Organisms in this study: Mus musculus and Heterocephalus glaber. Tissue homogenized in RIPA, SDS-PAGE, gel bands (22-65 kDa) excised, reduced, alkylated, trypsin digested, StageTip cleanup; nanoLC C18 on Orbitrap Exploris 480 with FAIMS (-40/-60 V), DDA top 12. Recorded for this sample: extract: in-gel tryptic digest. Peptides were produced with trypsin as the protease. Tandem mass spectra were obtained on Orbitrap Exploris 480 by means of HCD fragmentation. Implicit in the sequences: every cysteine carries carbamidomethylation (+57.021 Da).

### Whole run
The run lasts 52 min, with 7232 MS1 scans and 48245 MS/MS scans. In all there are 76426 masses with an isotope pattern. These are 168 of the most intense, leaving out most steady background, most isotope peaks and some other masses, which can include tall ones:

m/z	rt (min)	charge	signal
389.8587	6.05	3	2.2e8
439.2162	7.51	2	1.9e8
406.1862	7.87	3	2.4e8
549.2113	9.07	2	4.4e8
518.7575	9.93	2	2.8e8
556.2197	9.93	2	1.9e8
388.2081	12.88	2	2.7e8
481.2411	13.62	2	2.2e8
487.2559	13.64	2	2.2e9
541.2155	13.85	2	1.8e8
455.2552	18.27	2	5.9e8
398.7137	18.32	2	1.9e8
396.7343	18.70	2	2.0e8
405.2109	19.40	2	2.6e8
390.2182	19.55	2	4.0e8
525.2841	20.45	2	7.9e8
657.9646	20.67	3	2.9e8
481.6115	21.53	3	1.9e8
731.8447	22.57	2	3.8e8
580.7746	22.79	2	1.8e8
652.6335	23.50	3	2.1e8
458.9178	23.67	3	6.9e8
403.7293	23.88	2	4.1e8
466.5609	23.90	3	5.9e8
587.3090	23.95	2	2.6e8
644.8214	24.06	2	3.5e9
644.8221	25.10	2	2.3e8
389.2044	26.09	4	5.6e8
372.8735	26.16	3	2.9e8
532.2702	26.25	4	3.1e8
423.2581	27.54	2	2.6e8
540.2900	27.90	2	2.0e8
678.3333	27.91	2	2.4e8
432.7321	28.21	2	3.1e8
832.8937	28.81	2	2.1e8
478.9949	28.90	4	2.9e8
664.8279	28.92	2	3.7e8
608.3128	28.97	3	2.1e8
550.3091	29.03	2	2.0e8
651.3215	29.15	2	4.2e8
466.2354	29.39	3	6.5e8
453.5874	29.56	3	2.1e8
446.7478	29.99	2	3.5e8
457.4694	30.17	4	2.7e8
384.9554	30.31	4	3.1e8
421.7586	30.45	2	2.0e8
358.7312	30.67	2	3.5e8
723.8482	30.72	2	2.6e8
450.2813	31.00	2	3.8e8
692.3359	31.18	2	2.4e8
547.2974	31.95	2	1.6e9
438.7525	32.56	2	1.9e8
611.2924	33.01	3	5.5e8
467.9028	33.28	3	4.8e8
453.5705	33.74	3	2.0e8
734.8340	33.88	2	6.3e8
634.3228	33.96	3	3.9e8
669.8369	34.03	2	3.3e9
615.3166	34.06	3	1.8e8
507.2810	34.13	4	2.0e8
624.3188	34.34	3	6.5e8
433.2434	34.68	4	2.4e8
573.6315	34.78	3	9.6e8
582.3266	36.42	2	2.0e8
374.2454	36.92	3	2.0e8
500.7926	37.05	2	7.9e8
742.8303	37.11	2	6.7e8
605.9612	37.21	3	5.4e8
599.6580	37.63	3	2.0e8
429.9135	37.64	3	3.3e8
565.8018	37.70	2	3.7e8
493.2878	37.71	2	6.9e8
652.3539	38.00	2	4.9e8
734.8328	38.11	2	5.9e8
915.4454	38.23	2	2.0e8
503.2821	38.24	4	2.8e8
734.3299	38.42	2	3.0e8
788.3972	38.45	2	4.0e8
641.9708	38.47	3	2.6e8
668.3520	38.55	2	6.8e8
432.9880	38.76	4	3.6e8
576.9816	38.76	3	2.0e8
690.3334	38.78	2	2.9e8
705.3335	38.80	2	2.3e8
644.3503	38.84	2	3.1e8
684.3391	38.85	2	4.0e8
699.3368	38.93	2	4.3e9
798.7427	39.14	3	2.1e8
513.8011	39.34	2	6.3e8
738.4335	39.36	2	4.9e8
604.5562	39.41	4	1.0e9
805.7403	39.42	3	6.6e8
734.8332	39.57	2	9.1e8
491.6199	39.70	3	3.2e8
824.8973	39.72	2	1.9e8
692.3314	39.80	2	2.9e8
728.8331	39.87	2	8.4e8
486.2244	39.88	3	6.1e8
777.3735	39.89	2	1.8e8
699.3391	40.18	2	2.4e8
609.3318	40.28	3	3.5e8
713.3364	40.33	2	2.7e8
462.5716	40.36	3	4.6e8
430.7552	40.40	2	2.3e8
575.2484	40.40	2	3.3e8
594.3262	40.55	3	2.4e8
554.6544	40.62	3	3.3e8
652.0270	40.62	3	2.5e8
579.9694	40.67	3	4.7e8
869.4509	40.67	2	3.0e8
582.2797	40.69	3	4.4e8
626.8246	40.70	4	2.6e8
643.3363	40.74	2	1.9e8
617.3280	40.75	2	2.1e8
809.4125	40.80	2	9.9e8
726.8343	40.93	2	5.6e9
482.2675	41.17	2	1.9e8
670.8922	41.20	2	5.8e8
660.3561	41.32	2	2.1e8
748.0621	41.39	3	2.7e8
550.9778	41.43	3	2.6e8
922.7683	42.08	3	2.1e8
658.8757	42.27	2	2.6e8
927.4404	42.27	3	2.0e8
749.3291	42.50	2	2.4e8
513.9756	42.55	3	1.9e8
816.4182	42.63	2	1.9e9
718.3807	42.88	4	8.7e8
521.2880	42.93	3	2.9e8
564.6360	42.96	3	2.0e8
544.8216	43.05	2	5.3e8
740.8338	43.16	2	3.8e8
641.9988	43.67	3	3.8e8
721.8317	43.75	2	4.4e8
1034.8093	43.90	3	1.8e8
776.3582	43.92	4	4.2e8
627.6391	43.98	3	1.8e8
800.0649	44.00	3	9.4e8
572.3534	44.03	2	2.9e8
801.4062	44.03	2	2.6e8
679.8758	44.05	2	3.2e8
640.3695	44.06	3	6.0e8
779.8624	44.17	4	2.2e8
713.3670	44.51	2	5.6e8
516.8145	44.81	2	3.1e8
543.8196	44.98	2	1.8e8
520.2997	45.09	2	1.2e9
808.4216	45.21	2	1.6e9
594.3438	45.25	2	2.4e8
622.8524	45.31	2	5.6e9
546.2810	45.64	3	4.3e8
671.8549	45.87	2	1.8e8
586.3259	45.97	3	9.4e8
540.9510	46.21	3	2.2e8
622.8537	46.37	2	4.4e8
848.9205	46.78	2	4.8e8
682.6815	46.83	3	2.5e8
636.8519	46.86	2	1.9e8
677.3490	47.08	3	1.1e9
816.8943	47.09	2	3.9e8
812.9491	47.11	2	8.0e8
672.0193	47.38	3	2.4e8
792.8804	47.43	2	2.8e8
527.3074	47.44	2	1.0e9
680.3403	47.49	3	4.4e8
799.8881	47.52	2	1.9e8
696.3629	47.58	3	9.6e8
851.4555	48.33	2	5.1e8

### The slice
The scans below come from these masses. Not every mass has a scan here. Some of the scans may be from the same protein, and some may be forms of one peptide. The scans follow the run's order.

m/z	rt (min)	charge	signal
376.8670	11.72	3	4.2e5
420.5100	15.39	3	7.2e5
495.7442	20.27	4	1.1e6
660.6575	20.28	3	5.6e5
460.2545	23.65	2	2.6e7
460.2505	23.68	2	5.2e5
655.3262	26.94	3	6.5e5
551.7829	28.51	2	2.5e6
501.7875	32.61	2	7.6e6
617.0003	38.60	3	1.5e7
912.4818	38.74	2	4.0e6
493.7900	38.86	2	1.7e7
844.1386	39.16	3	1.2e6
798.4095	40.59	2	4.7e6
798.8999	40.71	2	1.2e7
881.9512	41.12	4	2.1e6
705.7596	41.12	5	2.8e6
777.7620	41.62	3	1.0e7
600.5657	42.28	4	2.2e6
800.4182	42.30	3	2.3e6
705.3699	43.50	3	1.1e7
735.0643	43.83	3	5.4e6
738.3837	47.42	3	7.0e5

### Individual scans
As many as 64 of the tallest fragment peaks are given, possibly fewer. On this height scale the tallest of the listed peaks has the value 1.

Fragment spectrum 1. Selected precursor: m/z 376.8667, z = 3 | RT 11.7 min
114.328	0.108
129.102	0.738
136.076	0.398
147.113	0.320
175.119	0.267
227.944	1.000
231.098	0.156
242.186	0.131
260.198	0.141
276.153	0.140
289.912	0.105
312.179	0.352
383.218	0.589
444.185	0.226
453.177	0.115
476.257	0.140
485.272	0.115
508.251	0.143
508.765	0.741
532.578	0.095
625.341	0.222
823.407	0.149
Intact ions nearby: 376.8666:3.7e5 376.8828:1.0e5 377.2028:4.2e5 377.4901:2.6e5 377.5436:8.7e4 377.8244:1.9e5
Fragment ions: 175.119 y1, 312.179 y2, 383.218 y3, 625.341 y5, 508.251 y8^2, 242.186 b2, 823.407 y7-CH4SO, 476.257 y8-CH4SO^2
Match: LKDM[Oxidation]ELAHR 99%
Source protein: Rho guanine nucleotide exchange factor 11 (GW7_13544, G5BGA7, Heterocephalus glaber)

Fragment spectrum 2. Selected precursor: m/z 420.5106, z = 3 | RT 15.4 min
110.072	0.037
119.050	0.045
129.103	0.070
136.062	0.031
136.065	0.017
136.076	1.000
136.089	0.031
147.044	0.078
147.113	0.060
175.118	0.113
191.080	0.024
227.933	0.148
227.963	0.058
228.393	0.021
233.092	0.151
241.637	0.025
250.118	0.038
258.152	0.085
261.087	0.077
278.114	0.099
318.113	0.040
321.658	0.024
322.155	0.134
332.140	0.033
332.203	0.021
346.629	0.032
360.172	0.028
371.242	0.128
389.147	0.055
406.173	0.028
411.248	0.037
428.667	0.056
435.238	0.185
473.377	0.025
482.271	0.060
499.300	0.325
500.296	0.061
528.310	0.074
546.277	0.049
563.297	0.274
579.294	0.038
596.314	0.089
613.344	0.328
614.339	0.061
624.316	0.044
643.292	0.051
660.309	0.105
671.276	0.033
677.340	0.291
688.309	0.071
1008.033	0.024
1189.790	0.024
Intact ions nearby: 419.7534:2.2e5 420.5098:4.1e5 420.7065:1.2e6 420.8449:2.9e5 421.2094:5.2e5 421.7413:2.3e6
Fragment ions: nothing assigned
Match: not identified

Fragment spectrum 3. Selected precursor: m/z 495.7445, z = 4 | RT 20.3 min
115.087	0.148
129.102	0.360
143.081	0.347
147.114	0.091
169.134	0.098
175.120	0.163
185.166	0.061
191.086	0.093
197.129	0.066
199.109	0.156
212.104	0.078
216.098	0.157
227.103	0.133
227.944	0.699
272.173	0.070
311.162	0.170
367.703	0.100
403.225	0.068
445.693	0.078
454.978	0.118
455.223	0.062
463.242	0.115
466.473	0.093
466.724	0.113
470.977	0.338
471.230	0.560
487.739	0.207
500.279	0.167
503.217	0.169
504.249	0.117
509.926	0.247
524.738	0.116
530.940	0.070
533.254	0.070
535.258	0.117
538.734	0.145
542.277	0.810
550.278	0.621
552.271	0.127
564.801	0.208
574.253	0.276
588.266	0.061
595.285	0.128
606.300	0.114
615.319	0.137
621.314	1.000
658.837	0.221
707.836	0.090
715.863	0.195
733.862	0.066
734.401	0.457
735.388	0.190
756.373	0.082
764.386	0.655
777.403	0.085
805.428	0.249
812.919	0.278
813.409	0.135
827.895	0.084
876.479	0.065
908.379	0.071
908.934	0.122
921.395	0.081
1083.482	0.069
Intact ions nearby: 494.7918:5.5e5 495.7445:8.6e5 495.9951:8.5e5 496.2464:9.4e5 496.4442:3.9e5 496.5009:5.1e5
Fragment ions: 175.120 y1, 463.242 y3, 550.278 y4, 621.314 y5, 311.162 y5^2, 734.401 y6, 367.703 y6^2, 805.428 y7, 403.225 y7^2, 876.479 y8, 733.862 y13^2, 827.895 y15^2, 552.271 y15^3, 595.285 y16^3, 470.977 y17^4, 197.129 b2, 588.266 b11^2, 533.254 y4-NH3, 487.739 y9-NH3^2, 169.134 a2, 471.230 y17^4 M+1
Match: VPESTKAEM[Oxidation]DAAIASCKR 99%
Source protein: Methylmalonate-semialdehyde/malonate-semialdehyde dehydrogenase [acylating], mitochondrial (Aldh6a1, A0AAX6NUR8, Heterocephalus glaber)

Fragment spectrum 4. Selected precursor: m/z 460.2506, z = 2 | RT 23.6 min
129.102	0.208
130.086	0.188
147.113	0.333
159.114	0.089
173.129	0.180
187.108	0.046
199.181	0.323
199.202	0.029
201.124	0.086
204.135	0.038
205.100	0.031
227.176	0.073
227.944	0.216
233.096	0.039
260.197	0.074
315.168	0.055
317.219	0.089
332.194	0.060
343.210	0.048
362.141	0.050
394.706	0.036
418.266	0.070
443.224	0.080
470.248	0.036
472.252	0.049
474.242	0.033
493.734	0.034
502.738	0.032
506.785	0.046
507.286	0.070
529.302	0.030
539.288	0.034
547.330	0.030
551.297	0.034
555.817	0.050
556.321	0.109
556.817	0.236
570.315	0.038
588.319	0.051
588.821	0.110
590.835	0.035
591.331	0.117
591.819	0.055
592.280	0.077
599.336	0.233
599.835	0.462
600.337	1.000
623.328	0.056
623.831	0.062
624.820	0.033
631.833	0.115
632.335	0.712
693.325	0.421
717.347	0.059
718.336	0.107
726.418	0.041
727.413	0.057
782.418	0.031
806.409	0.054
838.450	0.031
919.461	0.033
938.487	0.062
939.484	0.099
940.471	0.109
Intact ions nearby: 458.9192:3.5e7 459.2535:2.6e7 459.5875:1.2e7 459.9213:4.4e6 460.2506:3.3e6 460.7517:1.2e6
Fragment ions: 147.113 y1, 204.135 y2, 332.194 y3, 592.280 y5, 693.325 y6, 806.409 y7, 227.176 b2, 129.102 y1-H2O, 130.086 y1-NH3, 187.108 y2-NH3, 315.168 y3-NH3, 443.224 y4-H2O, 394.706 y7-H2O^2, 199.181 a2, 362.141 int. TME
Match: LITMEQGK 99%
Source protein: Methylmalonate-semialdehyde/malonate-semialdehyde dehydrogenase [acylating], mitochondrial (Aldh6a1, A0AAX6NUR8, Heterocephalus glaber)

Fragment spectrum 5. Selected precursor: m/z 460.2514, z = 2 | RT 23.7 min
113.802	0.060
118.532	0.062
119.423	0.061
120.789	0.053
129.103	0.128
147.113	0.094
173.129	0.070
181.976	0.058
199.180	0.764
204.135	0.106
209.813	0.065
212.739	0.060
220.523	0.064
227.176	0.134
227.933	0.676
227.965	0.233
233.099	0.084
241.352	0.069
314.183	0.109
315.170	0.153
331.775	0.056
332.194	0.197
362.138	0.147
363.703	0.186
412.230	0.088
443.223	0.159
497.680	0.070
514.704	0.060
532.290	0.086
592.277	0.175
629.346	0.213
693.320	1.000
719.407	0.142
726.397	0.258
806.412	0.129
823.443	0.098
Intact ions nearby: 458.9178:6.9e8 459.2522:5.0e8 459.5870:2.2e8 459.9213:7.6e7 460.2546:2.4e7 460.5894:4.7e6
The same precursor as scan 4 and at about the same time. Recurring here: scan 4's b2, y1, y2, y3, y5, y6 and y7.
Fragment ions: 147.113 y1, 204.135 y2, 332.194 y3, 592.277 y5, 693.320 y6, 806.412 y7, 227.176 b2, 129.103 y1-H2O, 314.183 y3-H2O, 315.170 y3-NH3, 443.223 y4-H2O, 199.180 a2, 362.138 int. TME
Match: LITMEQGK 99%
Source protein: Methylmalonate-semialdehyde/malonate-semialdehyde dehydrogenase [acylating], mitochondrial (Aldh6a1, A0AAX6NUR8, Heterocephalus glaber)

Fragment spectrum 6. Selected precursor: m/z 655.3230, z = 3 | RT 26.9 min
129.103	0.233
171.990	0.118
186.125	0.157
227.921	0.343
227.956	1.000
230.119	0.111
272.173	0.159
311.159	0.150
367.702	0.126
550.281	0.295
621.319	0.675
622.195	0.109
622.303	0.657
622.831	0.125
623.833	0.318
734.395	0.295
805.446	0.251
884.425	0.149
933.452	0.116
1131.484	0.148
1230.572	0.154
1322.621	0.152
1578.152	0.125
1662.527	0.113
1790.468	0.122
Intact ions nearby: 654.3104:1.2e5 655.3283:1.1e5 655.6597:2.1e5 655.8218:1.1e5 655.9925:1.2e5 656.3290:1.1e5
Against scan 3, this peptide measures about 16.00 Da lighter. Shared peaks include scan 3's y4, y5, y5^2, y6, y6^2 and y7.
Fragment ions: 550.281 y4, 621.319 y5, 311.159 y5^2, 734.395 y6, 367.702 y6^2, 805.446 y7, 1322.621 y12, 884.425 y16^2, 622.303 y17^3, 1230.572 b12
Match: VPESTKAEMDAAIASCKR 90%
Source protein: Methylmalonate-semialdehyde/malonate-semialdehyde dehydrogenase [acylating], mitochondrial (Aldh6a1, A0AAX6NUR8, Heterocephalus glaber)

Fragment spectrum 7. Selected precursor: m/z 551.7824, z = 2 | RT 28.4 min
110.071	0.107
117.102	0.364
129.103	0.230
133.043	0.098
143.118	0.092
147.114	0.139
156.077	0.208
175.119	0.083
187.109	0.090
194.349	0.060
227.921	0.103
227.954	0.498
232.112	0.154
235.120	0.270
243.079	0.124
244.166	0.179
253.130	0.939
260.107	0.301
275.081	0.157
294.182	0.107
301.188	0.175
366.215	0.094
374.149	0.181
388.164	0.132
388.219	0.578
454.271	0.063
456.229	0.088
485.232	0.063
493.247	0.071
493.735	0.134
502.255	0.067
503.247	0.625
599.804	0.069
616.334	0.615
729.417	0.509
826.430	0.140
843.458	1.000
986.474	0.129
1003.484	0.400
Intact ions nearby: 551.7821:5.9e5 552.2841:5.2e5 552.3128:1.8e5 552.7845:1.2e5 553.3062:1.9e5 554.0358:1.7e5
Fragment ions: 147.114 y1, 244.166 y2, 301.188 y3, 388.219 y4, 503.247 y5, 616.334 y6, 729.417 y7, 843.458 y8, 1003.484 y9, 260.107 b2, 374.149 b3, 129.103 y1-H2O, 485.232 y5-H2O, 826.430 y8-NH3, 493.247 y9-H2O^2, 493.735 y9-NH3^2, 232.112 a2, 275.081 int. CN, 388.164 int. CNL, 133.043 Imm-C(cam)
Match: VCNLIDSGPK 99%
Source protein: Methylmalonate-semialdehyde/malonate-semialdehyde dehydrogenase [acylating], mitochondrial (Aldh6a1, A0AAX6NUR8, Heterocephalus glaber)

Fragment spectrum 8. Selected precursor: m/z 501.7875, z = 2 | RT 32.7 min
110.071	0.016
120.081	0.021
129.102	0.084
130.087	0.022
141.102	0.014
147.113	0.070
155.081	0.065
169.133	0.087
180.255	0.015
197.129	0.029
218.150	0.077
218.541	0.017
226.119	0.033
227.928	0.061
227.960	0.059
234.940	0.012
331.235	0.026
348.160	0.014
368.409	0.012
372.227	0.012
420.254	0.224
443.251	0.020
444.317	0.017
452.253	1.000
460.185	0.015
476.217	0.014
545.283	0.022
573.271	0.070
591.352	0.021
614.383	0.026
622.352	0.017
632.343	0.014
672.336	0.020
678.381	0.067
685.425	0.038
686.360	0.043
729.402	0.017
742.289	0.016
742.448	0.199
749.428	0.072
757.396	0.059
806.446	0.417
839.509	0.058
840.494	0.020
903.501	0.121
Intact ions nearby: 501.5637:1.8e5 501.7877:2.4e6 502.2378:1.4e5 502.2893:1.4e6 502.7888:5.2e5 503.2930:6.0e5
Fragment ions: 147.113 y1, 218.150 y2, 331.235 y3, 444.317 y4, 591.352 y5, 678.381 y6, 749.428 y7, 806.446 y8, 903.501 y9, 452.253 y9^2, 197.129 b2, 672.336 b7, 129.102 y1-H2O, 130.087 y1-NH3, 685.425 y7-CH4SO, 742.448 y8-CH4SO, 420.254 y9-CH4SO^2, 443.251 y9-H2O^2, 169.133 a2, 155.081 int. PG, 226.119 int. PGA, 348.160 int. SM[Oxidation]L, 460.185 int. PGASM[Oxidation], 573.271 int. PGASM[Oxidation]L
Match: VPGASM[Oxidation]LLAK 99%
Source protein: Methylmalonate-semialdehyde/malonate-semialdehyde dehydrogenase [acylating], mitochondrial (Aldh6a1, A0AAX6NUR8, Heterocephalus glaber)

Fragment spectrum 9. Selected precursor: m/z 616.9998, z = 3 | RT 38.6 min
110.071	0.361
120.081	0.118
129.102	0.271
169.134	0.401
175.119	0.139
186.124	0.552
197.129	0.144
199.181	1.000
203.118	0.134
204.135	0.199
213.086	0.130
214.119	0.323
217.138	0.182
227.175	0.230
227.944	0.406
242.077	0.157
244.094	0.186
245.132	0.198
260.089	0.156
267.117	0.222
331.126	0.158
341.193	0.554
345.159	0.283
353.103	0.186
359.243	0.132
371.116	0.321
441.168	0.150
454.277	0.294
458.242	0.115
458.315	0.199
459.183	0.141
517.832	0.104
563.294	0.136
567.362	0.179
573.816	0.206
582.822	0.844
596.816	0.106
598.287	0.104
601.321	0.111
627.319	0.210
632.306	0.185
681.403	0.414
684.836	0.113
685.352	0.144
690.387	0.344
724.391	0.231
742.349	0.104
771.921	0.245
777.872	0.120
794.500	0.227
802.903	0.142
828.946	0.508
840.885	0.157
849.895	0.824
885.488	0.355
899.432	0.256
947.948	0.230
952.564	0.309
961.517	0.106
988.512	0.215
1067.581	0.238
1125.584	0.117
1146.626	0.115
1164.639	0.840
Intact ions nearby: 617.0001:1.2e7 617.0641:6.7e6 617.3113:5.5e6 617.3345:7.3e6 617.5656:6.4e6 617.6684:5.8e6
Fragment ions: 204.135 y2, 341.193 y3, 454.277 y4, 567.362 y5, 681.403 y6, 952.564 y9, 1067.581 y10, 1164.639 y11, 582.822 y11^2, 227.175 b2, 685.352 b7, 129.102 y1-H2O, 186.124 y2-H2O, 1146.626 y11-H2O, 573.816 y11-H2O^2, 802.903 y16-H2O^2, 199.181 a2, 242.077 int. DSG-H2O, 260.089 int. DSG, 331.126 int. QDS, 598.287 int. PDGTLN, 110.071 Imm-H
Match: LIQDSGAPDGTLNIIHGK 99%
Source protein: Methylmalonate-semialdehyde/malonate-semialdehyde dehydrogenase [acylating], mitochondrial (Aldh6a1, A0AAX6NUR8, Heterocephalus glaber)

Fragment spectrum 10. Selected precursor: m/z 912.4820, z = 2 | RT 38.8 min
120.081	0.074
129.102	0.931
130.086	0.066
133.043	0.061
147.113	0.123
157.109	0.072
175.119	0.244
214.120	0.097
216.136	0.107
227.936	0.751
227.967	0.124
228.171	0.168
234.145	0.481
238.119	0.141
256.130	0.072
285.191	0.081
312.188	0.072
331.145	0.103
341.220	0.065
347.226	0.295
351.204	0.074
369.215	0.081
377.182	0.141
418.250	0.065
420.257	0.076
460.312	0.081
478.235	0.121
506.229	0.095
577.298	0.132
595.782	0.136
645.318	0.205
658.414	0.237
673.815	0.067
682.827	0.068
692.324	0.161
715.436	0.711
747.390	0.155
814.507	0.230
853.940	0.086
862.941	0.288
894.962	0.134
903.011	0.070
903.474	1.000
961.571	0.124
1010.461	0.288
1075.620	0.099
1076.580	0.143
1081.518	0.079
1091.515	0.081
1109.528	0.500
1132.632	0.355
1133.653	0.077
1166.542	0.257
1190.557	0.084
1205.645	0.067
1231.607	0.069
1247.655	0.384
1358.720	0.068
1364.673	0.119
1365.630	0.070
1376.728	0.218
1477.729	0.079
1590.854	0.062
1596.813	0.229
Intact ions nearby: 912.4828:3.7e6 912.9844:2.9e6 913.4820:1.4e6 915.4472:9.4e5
Fragment ions: 147.113 y1, 234.145 y2, 347.226 y3, 460.312 y4, 658.414 y6, 715.436 y7, 814.507 y8, 961.571 y9, 1075.620 y10, 1132.632 y11, 1247.655 y12, 1376.728 y13, 1596.813 y15, 862.941 y16^2, 228.171 b2, 285.191 b3, 577.298 b5, 692.324 b6, 1010.461 b9, 1109.528 b10, 1166.542 b11, 1364.673 b13, 682.827 b13^2, 1477.729 b14, 129.102 y1-H2O, 130.086 y1-NH3, 216.136 y2-H2O, 853.940 y16-H2O^2, 1091.515 b10-H2O, 673.815 b13-H2O^2, 903.474 parent-H2O^2, 238.119 int. GPT-H2O, 256.130 int. GPT, 369.215 int. GPTI, 120.081 Imm-F
Match: VKGYEN[Deamidated]GNFVGPTIISK 99%
Source protein: Methylmalonate-semialdehyde/malonate-semialdehyde dehydrogenase [acylating], mitochondrial (Aldh6a1, A0AAX6NUR8, Heterocephalus glaber)

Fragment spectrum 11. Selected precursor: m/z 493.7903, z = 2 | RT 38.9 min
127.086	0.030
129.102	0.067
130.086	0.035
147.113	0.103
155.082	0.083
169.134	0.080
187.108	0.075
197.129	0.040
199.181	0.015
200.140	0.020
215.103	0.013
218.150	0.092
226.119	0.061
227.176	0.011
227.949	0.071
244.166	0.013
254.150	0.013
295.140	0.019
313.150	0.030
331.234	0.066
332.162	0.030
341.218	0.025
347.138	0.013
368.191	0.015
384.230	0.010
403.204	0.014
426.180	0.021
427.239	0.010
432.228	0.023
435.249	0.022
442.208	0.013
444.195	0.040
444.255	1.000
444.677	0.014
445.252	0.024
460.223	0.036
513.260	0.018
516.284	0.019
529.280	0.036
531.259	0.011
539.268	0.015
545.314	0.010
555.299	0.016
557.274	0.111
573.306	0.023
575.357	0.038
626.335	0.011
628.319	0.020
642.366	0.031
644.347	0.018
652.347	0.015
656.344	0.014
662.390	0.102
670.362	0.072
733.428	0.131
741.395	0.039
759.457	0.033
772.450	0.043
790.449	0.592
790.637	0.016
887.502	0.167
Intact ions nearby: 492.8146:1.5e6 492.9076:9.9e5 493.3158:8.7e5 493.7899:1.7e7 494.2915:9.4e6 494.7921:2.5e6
Relative to scan 8, the neutral mass is about 15.99 Da lighter. The peaks in common include scan 8's b2, y1, y2 and y3. Shifted by that mass: that scan's b7 to 656.344, y5 to 575.357, y6 to 662.390, y7 to 733.428, y8 to 790.449.
Fragment ions: 147.113 y1, 218.150 y2, 331.234 y3, 575.357 y5, 662.390 y6, 733.428 y7, 790.449 y8, 887.502 y9, 444.255 y9^2, 197.129 b2, 254.150 b3, 656.344 b7, 129.102 y1-H2O, 130.086 y1-NH3, 200.140 y2-H2O, 435.249 y9-H2O^2, 169.134 a2, 127.086 int. PG-CO, 155.082 int. PG, 199.181 int. LL-CO, 226.119 int. PGA, 227.176 int. LL, 313.150 int. PGAS, 332.162 int. SML, 347.138 int. GASM, 403.204 int. ASML, 557.274 int. PGASML
Match: VPGASMLLAK 99%
Source protein: Methylmalonate-semialdehyde/malonate-semialdehyde dehydrogenase [acylating], mitochondrial (Aldh6a1, A0AAX6NUR8, Heterocephalus glaber)

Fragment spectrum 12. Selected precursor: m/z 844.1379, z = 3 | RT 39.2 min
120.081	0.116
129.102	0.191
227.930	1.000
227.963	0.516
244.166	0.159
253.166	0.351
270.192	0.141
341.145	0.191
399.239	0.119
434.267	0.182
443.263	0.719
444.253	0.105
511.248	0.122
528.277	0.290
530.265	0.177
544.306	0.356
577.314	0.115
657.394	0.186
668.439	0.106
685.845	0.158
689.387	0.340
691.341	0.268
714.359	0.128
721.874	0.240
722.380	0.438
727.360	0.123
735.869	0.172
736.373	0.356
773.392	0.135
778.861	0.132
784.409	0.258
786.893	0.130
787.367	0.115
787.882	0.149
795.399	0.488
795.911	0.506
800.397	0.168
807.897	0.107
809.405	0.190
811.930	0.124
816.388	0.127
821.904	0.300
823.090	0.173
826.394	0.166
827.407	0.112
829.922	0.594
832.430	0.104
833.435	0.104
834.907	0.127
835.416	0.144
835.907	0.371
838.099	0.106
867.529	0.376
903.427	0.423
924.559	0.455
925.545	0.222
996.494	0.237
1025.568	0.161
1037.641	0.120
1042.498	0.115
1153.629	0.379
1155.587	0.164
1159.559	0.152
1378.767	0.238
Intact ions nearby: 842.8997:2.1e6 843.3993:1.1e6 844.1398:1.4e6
Fragment ions: 443.263 y4, 544.306 y5, 657.394 y6, 867.529 y8, 434.267 y8^2, 924.559 y9, 1037.641 y10, 689.387 y14^2, 668.439 b6, 1025.568 b10, 1153.629 b11, 577.314 b11^2, 1378.767 b14, 832.430 b17^2, 129.102 y1-H2O, 341.145 int. DQP, 511.248 int. PGADLG
Match: AKKLQVNAGDQPGADLGPLITPQAK 90%
Source protein: Methylmalonate-semialdehyde/malonate-semialdehyde dehydrogenase [acylating], mitochondrial (Aldh6a1, A0AAX6NUR8, Heterocephalus glaber)

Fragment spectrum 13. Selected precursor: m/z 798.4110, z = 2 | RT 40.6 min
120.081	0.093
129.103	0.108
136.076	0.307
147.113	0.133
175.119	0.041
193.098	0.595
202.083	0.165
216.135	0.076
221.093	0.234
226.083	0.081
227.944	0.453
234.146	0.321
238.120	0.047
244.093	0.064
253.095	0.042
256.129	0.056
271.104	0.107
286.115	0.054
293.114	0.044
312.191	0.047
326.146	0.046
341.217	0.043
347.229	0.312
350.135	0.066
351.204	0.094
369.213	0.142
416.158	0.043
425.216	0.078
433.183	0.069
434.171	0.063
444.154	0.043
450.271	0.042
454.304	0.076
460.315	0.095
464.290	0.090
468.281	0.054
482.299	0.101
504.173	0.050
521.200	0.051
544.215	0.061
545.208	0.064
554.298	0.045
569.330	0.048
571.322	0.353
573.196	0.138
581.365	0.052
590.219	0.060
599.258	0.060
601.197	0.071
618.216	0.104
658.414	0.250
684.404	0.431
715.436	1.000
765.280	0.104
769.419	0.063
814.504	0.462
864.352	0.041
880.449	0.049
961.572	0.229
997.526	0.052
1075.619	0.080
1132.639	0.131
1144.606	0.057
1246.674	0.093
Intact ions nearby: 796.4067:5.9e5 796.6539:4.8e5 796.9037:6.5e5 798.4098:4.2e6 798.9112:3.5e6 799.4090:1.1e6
Against scan 10, the neutral mass is about 228.14 Da lighter. Recurring here: scan 10's y3, y4, y6, y7, y8, y9, y10 and y11.
Fragment ions: 147.113 y1, 234.146 y2, 347.229 y3, 460.315 y4, 658.414 y6, 715.436 y7, 814.504 y8, 961.572 y9, 1075.619 y10, 1132.639 y11, 1246.674 y12, 221.093 b2, 350.135 b3, 521.200 b5, 129.103 y1-H2O, 216.135 y2-H2O, 504.173 b5-NH3, 618.216 b6-NH3, 765.280 b7-NH3, 864.352 b8-NH3, 193.098 a2, 226.083 int. EN-H2O, 238.120 int. GPT-H2O, 244.093 int. EN, 256.129 int. GPT, 286.115 int. NGN, 293.114 int. YE, 312.191 int. PTI, 369.213 int. GPTI, 433.183 int. NGNF, 120.081 Imm-F, 136.076 Imm-Y
Match: GYENGNFVGPTIISK 99%
Source protein: Methylmalonate-semialdehyde/malonate-semialdehyde dehydrogenase [acylating], mitochondrial (Aldh6a1, A0AAX6NUR8, Heterocephalus glaber)

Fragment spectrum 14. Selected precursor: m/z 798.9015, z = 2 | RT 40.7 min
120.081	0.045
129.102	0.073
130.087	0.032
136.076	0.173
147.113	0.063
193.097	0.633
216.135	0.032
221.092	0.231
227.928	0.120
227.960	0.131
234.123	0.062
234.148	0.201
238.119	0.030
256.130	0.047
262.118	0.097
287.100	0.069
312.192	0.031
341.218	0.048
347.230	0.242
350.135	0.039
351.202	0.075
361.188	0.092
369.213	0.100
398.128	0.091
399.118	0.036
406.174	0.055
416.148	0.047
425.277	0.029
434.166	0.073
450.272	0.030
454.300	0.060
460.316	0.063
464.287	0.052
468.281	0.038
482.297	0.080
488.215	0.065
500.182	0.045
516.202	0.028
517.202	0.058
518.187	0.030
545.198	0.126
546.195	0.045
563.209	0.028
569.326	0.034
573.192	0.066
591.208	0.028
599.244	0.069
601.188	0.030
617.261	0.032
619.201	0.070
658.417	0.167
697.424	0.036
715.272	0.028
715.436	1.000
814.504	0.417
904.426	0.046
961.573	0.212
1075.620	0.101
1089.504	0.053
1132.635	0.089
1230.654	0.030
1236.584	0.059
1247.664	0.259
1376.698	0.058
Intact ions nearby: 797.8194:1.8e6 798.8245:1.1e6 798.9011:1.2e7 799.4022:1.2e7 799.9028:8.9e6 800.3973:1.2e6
Compared with scan 13, this peptide measures about 0.98 Da heavier. The peaks in common include that scan's y3, y4, y6, y7, y8, y9, y10 and y11. Moved by the same mass: that scan's y12 to 1247.664.
Fragment ions: 147.113 y1, 234.148 y2, 347.230 y3, 460.316 y4, 658.417 y6, 715.436 y7, 814.504 y8, 961.573 y9, 1075.620 y10, 1132.635 y11, 1247.664 y12, 1376.698 y13, 221.092 b2, 350.135 b3, 129.102 y1-H2O, 130.087 y1-NH3, 216.135 y2-H2O, 697.424 y7-H2O, 619.201 b6-NH3, 193.097 a2, 234.123 int. NF-CO, 238.119 int. GPT-H2O, 256.130 int. GPT, 262.118 int. NF, 287.100 int. N[Deamidated]GN, 312.192 int. PTI, 361.188 int. NFV, 369.213 int. GPTI, 425.277 int. PTII, 434.166 int. N[Deamidated]GNF, 120.081 Imm-F, 136.076 Imm-Y
Match: GYEN[Deamidated]GNFVGPTIISK 99%
Source protein: Methylmalonate-semialdehyde/malonate-semialdehyde dehydrogenase [acylating], mitochondrial (Aldh6a1, A0AAX6NUR8, Heterocephalus glaber)

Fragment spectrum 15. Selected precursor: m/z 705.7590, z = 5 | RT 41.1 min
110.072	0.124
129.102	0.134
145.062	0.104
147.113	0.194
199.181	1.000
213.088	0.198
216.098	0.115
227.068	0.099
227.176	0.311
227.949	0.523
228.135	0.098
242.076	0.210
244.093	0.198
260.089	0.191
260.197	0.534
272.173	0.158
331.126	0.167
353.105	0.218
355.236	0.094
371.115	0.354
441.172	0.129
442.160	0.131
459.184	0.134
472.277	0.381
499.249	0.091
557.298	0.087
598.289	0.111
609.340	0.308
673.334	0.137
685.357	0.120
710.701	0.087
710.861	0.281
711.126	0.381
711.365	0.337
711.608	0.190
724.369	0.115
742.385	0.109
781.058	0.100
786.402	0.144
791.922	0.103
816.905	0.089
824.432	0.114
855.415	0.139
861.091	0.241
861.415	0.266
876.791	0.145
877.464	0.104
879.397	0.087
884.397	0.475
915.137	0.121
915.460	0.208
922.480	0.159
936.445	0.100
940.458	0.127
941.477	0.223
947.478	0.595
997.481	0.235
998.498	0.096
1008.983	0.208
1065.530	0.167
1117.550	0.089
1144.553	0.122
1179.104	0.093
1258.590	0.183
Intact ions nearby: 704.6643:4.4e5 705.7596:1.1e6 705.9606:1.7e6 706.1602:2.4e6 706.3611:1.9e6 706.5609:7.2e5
Fragment ions: 147.113 y1, 260.197 y2, 472.277 y4, 609.340 y5, 724.369 y6, 884.397 y7, 997.481 y8, 499.249 y8^2, 1144.553 y9, 1258.590 y10, 940.458 y16^2, 1008.983 y17^2, 1065.530 y18^2, 710.701 y18^3, 1179.104 y20^2, 786.402 y20^3, 876.791 y23^3, 915.137 y24^3, 947.478 y25^3, 227.176 b2, 355.236 b3, 557.298 b5, 685.357 b7, 129.102 y1-H2O, 936.445 b10-H2O, 199.181 a2, 145.062 int. SG, 213.088 int. PD, 216.098 int. SGA, 228.135 int. LN, 242.076 int. DSG-H2O, 244.093 int. QD, 260.089 int. DSG, 331.126 int. QDS, 598.289 int. PDGTLN, 110.072 Imm-H
Match: LIQDSGAPDGTLNIIHGKHEAVNFICDHPDIK 99%
Source protein: Methylmalonate-semialdehyde/malonate-semialdehyde dehydrogenase [acylating], mitochondrial (Aldh6a1, A0AAX6NUR8, Heterocephalus glaber)

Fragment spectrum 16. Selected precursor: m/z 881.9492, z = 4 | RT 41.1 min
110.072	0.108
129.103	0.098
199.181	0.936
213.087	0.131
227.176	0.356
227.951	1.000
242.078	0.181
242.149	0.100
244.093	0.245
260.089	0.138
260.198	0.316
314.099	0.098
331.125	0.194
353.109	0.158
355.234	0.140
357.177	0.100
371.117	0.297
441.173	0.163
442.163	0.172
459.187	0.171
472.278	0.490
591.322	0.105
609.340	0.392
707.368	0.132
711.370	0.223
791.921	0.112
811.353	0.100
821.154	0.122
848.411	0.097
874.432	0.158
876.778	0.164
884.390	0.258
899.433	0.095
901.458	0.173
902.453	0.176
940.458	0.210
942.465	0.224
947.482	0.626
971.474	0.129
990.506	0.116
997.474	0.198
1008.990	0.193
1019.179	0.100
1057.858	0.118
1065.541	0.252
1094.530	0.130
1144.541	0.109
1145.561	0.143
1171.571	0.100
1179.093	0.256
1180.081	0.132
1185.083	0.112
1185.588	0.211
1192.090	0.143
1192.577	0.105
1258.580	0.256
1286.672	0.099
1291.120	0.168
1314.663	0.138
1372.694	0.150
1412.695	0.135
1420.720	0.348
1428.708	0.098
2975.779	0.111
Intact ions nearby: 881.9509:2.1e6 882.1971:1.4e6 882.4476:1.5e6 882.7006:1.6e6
Same neutral mass as scan 15, at another charge and at about the same time. The peaks in common include scan 15's y9, y10, y16^2, y17^2, y18^2, y20^2, y23^3 and y25^3.
Fragment ions: 260.198 y2, 472.278 y4, 609.340 y5, 884.390 y7, 997.474 y8, 1144.541 y9, 1258.580 y10, 1428.708 y12, 940.458 y16^2, 1008.990 y17^2, 1065.541 y18^2, 1179.093 y20^2, 1314.663 y23^2, 876.778 y23^3, 1420.720 y25^2, 947.482 y25^3, 1019.179 y28^3, 227.176 b2, 355.234 b3, 129.103 y1-H2O, 591.322 y5-H2O, 199.181 a2, 213.087 int. PD, 242.078 int. DSG-H2O, 242.149 int. IQ, 244.093 int. QD, 260.089 int. DSG, 331.125 int. QDS, 357.177 int. IQD, 110.072 Imm-H
Match: LIQDSGAPDGTLNIIHGKHEAVNFICDHPDIK 99%
Source protein: Methylmalonate-semialdehyde/malonate-semialdehyde dehydrogenase [acylating], mitochondrial (Aldh6a1, A0AAX6NUR8, Heterocephalus glaber)

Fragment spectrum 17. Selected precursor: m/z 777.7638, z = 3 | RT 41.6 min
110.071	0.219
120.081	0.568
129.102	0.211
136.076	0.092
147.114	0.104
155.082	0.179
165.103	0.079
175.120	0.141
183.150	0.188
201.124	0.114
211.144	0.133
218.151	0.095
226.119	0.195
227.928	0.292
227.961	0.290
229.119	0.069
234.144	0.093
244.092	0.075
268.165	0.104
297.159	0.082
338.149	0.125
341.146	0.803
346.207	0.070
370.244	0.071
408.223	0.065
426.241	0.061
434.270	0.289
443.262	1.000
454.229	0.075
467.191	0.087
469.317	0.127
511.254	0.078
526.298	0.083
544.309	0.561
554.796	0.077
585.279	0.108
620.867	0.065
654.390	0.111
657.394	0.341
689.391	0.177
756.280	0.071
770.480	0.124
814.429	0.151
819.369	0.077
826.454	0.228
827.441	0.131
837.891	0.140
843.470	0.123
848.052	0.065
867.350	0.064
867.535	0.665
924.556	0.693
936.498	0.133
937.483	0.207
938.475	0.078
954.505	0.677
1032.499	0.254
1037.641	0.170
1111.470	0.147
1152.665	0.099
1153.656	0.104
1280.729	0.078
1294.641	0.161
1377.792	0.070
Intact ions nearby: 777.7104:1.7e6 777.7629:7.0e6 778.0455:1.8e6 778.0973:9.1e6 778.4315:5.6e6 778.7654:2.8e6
Compared with scan 12, the neutral mass is about 199.12 Da lighter. The peaks in common include scan 12's y4, y5, y6, y8, y8^2, y9, y10 and y14^2. Moved by the same mass: scan 12's b6 to 469.317 (b4 here), b10 to 826.454 (b8 here), b11 to 954.505 (b9 here).
Fragment ions: 147.114 y1, 218.151 y2, 346.207 y3, 443.262 y4, 544.309 y5, 657.394 y6, 770.480 y7, 867.535 y8, 434.270 y8^2, 924.556 y9, 1037.641 y10, 1152.665 y11, 1280.729 y13, 1377.792 y14, 689.391 y14^2, 370.244 b3, 469.317 b4, 654.390 b6, 826.454 b8, 954.505 b9, 554.796 b11^2, 1294.641 b13, 129.102 y1-H2O, 201.124 y2-NH3, 426.241 y4-NH3, 526.298 y5-H2O, 936.498 b9-H2O, 937.483 b9-NH3, 155.082 int. PG, 183.150 int. PL-CO, 211.144 int. PL, 226.119 int. QP, 229.119 int. DL, 244.092 int. DQ, 268.165 int. LGP, 297.159 int. PQA, 341.146 int. DQP, 454.229 int. PGADL, 511.254 int. PGADLG
Match: KLQVNAGDQPGADLGPLITPQAK 99%
Source protein: Methylmalonate-semialdehyde/malonate-semialdehyde dehydrogenase [acylating], mitochondrial (Aldh6a1, A0AAX6NUR8, Heterocephalus glaber)

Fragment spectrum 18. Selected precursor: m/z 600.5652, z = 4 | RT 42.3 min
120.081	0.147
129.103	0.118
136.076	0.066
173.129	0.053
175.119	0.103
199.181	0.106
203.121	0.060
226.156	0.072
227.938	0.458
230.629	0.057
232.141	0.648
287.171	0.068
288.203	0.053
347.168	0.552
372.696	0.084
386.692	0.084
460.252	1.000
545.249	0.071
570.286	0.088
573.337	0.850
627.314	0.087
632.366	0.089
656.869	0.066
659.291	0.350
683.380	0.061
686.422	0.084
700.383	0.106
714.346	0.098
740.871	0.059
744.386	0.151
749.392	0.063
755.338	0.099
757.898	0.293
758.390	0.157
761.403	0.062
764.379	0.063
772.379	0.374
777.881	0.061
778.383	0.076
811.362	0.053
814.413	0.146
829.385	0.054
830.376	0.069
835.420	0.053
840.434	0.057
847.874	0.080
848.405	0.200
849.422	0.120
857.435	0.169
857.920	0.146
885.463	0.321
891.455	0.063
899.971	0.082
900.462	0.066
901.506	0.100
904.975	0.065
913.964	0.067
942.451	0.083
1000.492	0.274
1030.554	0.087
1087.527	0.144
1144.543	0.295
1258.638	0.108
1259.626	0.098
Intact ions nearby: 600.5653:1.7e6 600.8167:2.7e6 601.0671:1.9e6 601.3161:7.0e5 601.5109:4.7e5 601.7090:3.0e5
Fragment ions: 175.119 y1, 232.141 y2, 347.168 y3, 460.252 y4, 230.629 y4^2, 573.337 y5, 287.171 y5^2, 686.422 y6, 901.506 y9, 1030.554 y10, 656.869 y13^2, 700.383 y14^2, 757.898 y15^2, 545.249 b4, 659.291 b5, 772.379 b6, 386.692 b6^2, 885.463 b7, 1000.492 b8, 1087.527 b9, 1144.543 b10, 778.383 b14^2, 913.964 b17^2, 740.871 b13-H2O^2, 848.405 b16-H2O^2, 744.386 a6, 226.156 int. PK, 570.286 int. PKEGAS
Match: ERVCNLIDSGPKEGASILLDGR 99%
Source protein: Methylmalonate-semialdehyde/malonate-semialdehyde dehydrogenase [acylating], mitochondrial (Aldh6a1, A0AAX6NUR8, Heterocephalus glaber)

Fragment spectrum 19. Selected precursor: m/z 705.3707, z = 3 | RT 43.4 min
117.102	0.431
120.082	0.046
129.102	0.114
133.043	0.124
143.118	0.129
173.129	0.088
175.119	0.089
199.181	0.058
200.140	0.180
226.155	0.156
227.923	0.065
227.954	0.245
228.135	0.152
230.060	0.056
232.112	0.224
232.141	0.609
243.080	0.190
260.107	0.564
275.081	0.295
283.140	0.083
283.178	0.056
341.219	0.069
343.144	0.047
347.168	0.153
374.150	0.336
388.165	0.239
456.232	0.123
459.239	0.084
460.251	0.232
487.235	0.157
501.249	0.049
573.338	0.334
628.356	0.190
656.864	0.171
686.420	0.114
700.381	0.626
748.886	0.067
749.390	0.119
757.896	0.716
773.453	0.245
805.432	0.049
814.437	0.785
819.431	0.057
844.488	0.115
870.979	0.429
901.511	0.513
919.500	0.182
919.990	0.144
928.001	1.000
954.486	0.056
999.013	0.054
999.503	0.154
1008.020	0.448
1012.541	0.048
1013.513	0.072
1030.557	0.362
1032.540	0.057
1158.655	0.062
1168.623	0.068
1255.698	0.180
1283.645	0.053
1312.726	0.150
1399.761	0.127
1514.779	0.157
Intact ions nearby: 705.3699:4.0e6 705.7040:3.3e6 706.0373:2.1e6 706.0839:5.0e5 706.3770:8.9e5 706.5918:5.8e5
Compared with scan 18, this peptide measures about 285.14 Da lighter. Shared peaks include that scan's y4, y5, y6, y9, y10, y13^2, y14^2 and y15^2. Moved by the same mass: that scan's b4 to 260.107 (b2 here), b5 to 374.150 (b3 here), b6 to 487.235 (b4 here).
Fragment ions: 175.119 y1, 232.141 y2, 347.168 y3, 460.251 y4, 573.338 y5, 686.420 y6, 773.453 y7, 844.488 y8, 901.511 y9, 1030.557 y10, 1158.655 y11, 1255.698 y12, 628.356 y12^2, 1312.726 y13, 656.864 y13^2, 1399.761 y14, 700.381 y14^2, 1514.779 y15, 757.896 y15^2, 814.437 y16^2, 870.979 y17^2, 928.001 y18^2, 1008.020 y19^2, 260.107 b2, 374.150 b3, 487.235 b4, 1012.541 y10-H2O, 748.886 y15-H2O^2, 805.432 y16-H2O^2, 999.013 y19-H2O^2, 999.503 y19-NH3^2, 232.112 a2, 459.239 a4, 200.140 int. NL-CO, 226.155 int. PK, 228.135 int. NL, 275.081 int. CN, 283.178 int. GPK, 341.219 int. NLI, 388.165 int. CNL, 501.249 int. CNLI, 133.043 Imm-C(cam), 749.390 y15-H2O^2 M+1
Match: VCNLIDSGPKEGASILLDGR 99%
Source protein: Methylmalonate-semialdehyde/malonate-semialdehyde dehydrogenase [acylating], mitochondrial (Aldh6a1, A0AAX6NUR8, Heterocephalus glaber)

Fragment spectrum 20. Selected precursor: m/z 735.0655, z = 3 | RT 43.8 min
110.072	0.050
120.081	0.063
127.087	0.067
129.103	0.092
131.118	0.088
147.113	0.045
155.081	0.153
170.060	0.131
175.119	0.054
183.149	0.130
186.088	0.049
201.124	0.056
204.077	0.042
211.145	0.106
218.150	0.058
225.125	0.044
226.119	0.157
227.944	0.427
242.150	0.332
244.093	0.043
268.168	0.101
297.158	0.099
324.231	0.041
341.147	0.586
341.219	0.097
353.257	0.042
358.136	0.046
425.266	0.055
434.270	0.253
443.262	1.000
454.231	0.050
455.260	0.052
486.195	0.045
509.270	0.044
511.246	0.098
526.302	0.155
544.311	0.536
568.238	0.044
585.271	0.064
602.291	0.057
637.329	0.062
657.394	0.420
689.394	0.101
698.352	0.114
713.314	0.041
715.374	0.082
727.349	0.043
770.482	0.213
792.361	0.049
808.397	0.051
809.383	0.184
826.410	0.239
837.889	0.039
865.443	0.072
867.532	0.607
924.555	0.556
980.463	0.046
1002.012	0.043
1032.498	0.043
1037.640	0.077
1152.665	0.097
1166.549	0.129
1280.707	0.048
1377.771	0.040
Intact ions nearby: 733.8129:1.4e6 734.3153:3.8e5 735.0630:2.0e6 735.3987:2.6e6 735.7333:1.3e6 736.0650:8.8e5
Compared with scan 17, the neutral mass is about 128.09 Da lighter. Recurring here: that scan's y7, y8, y8^2, y9, y10, y11, y14 and y14^2. Moved by the same mass: scan 17's b3 to 242.150 (b2 here), b4 to 341.219 (b3 here), b6 to 526.302 (b5 here), b8 to 698.352 (b7 here), b9 to 826.410 (b8 here).
Fragment ions: 147.113 y1, 218.150 y2, 443.262 y4, 544.311 y5, 657.394 y6, 770.482 y7, 867.532 y8, 434.270 y8^2, 924.555 y9, 1037.640 y10, 1152.665 y11, 1377.771 y14, 689.394 y14^2, 242.150 b2, 341.219 b3, 455.260 b4, 526.302 b5, 698.352 b7, 826.410 b8, 1166.549 b12, 129.103 y1-H2O, 201.124 y2-NH3, 425.266 y8-H2O^2, 225.125 b2-NH3, 509.270 b5-NH3, 808.397 b8-H2O, 809.383 b8-NH3, 127.087 int. PG-CO, 155.081 int. PG, 183.149 int. PL-CO, 186.088 int. NA, 211.145 int. PL, 226.119 int. QP, 244.093 int. DQ, 268.168 int. LGP, 297.158 int. PQA, 324.231 int. PLI, 341.147 int. DQP, 358.136 int. NAGD, 454.231 int. PGADL
Match: LQVNAGDQPGADLGPLITPQAK 99%
Source protein: Methylmalonate-semialdehyde/malonate-semialdehyde dehydrogenase [acylating], mitochondrial (Aldh6a1, A0AAX6NUR8, Heterocephalus glaber)

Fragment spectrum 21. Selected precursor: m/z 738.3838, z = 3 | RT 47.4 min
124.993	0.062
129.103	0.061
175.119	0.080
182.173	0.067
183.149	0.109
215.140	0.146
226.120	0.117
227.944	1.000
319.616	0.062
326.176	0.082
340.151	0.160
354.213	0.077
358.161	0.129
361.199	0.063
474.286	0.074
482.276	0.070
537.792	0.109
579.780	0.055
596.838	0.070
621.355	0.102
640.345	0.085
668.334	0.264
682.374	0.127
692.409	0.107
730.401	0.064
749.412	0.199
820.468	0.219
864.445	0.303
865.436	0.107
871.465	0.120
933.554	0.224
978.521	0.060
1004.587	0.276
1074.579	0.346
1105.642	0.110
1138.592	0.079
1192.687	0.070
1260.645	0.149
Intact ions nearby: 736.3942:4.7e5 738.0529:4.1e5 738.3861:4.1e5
Fragment ions: 175.119 y1, 361.199 y2, 474.286 y3, 621.355 y4, 749.412 y5, 864.445 y6, 1074.579 y8, 537.792 y8^2, 1260.645 y10, 871.465 y14^2, 358.161 b3, 1138.592 b10, 340.151 b3-H2O, 215.140 a2, 326.176 int. DLP, 354.213 int. PQK, 482.276 int. PQKQ
Match: ELDLPQKQGEPLDQFLWR at M+1 90%
Source protein: Activity-regulated cytoskeleton-associated protein (ARC, A0A0P6JYH4, Heterocephalus glaber)

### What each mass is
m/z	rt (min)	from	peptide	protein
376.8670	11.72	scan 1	LKDM[Oxidation]ELAHR	Rho guanine nucleotide exchange factor 11 (G5BGA7)
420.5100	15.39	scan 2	unknown	-
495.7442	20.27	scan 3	VPESTKAEM[Oxidation]DAAIASCKR	Aldh6a1
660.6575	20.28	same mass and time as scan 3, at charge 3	VPESTKAEM[Oxidation]DAAIASCKR	Aldh6a1
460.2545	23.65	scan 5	LITMEQGK	Aldh6a1
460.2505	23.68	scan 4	LITMEQGK	Aldh6a1
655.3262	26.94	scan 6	VPESTKAEMDAAIASCKR	Aldh6a1
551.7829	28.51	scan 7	VCNLIDSGPK	Aldh6a1
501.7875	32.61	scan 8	VPGASM[Oxidation]LLAK	Aldh6a1
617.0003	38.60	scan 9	LIQDSGAPDGTLNIIHGK	Aldh6a1
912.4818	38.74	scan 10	VKGYEN[Deamidated]GNFVGPTIISK	Aldh6a1
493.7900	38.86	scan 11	VPGASMLLAK	Aldh6a1
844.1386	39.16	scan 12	AKKLQVNAGDQPGADLGPLITPQAK	Aldh6a1
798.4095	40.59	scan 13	GYENGNFVGPTIISK	Aldh6a1
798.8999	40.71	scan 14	GYEN[Deamidated]GNFVGPTIISK	Aldh6a1
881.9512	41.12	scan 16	LIQDSGAPDGTLNIIHGKHEAVNFICDHPDIK	Aldh6a1
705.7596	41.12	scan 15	LIQDSGAPDGTLNIIHGKHEAVNFICDHPDIK	Aldh6a1
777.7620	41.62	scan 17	KLQVNAGDQPGADLGPLITPQAK	Aldh6a1
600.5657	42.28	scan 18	ERVCNLIDSGPKEGASILLDGR	Aldh6a1
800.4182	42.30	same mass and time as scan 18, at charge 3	ERVCNLIDSGPKEGASILLDGR	Aldh6a1
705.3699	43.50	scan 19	VCNLIDSGPKEGASILLDGR	Aldh6a1
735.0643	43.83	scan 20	LQVNAGDQPGADLGPLITPQAK	Aldh6a1
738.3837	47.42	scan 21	ELDLPQKQGEPLDQFLWR at M+1	ARC

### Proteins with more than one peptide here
- Scans 3, 4, 5, 6, 7, 8, 9, 10, 11, 12, 13, 14, 15, 16, 17, 18, 19 and 20: 13 peptides of Methylmalonate-semialdehyde/malonate-semialdehyde dehydrogenase [acylating], mitochondrial (Aldh6a1, A0AAX6NUR8, Heterocephalus glaber). These scans cover residues 69-86, 120-127, 212-253, 338-384 and 388-404 of its 533 residues.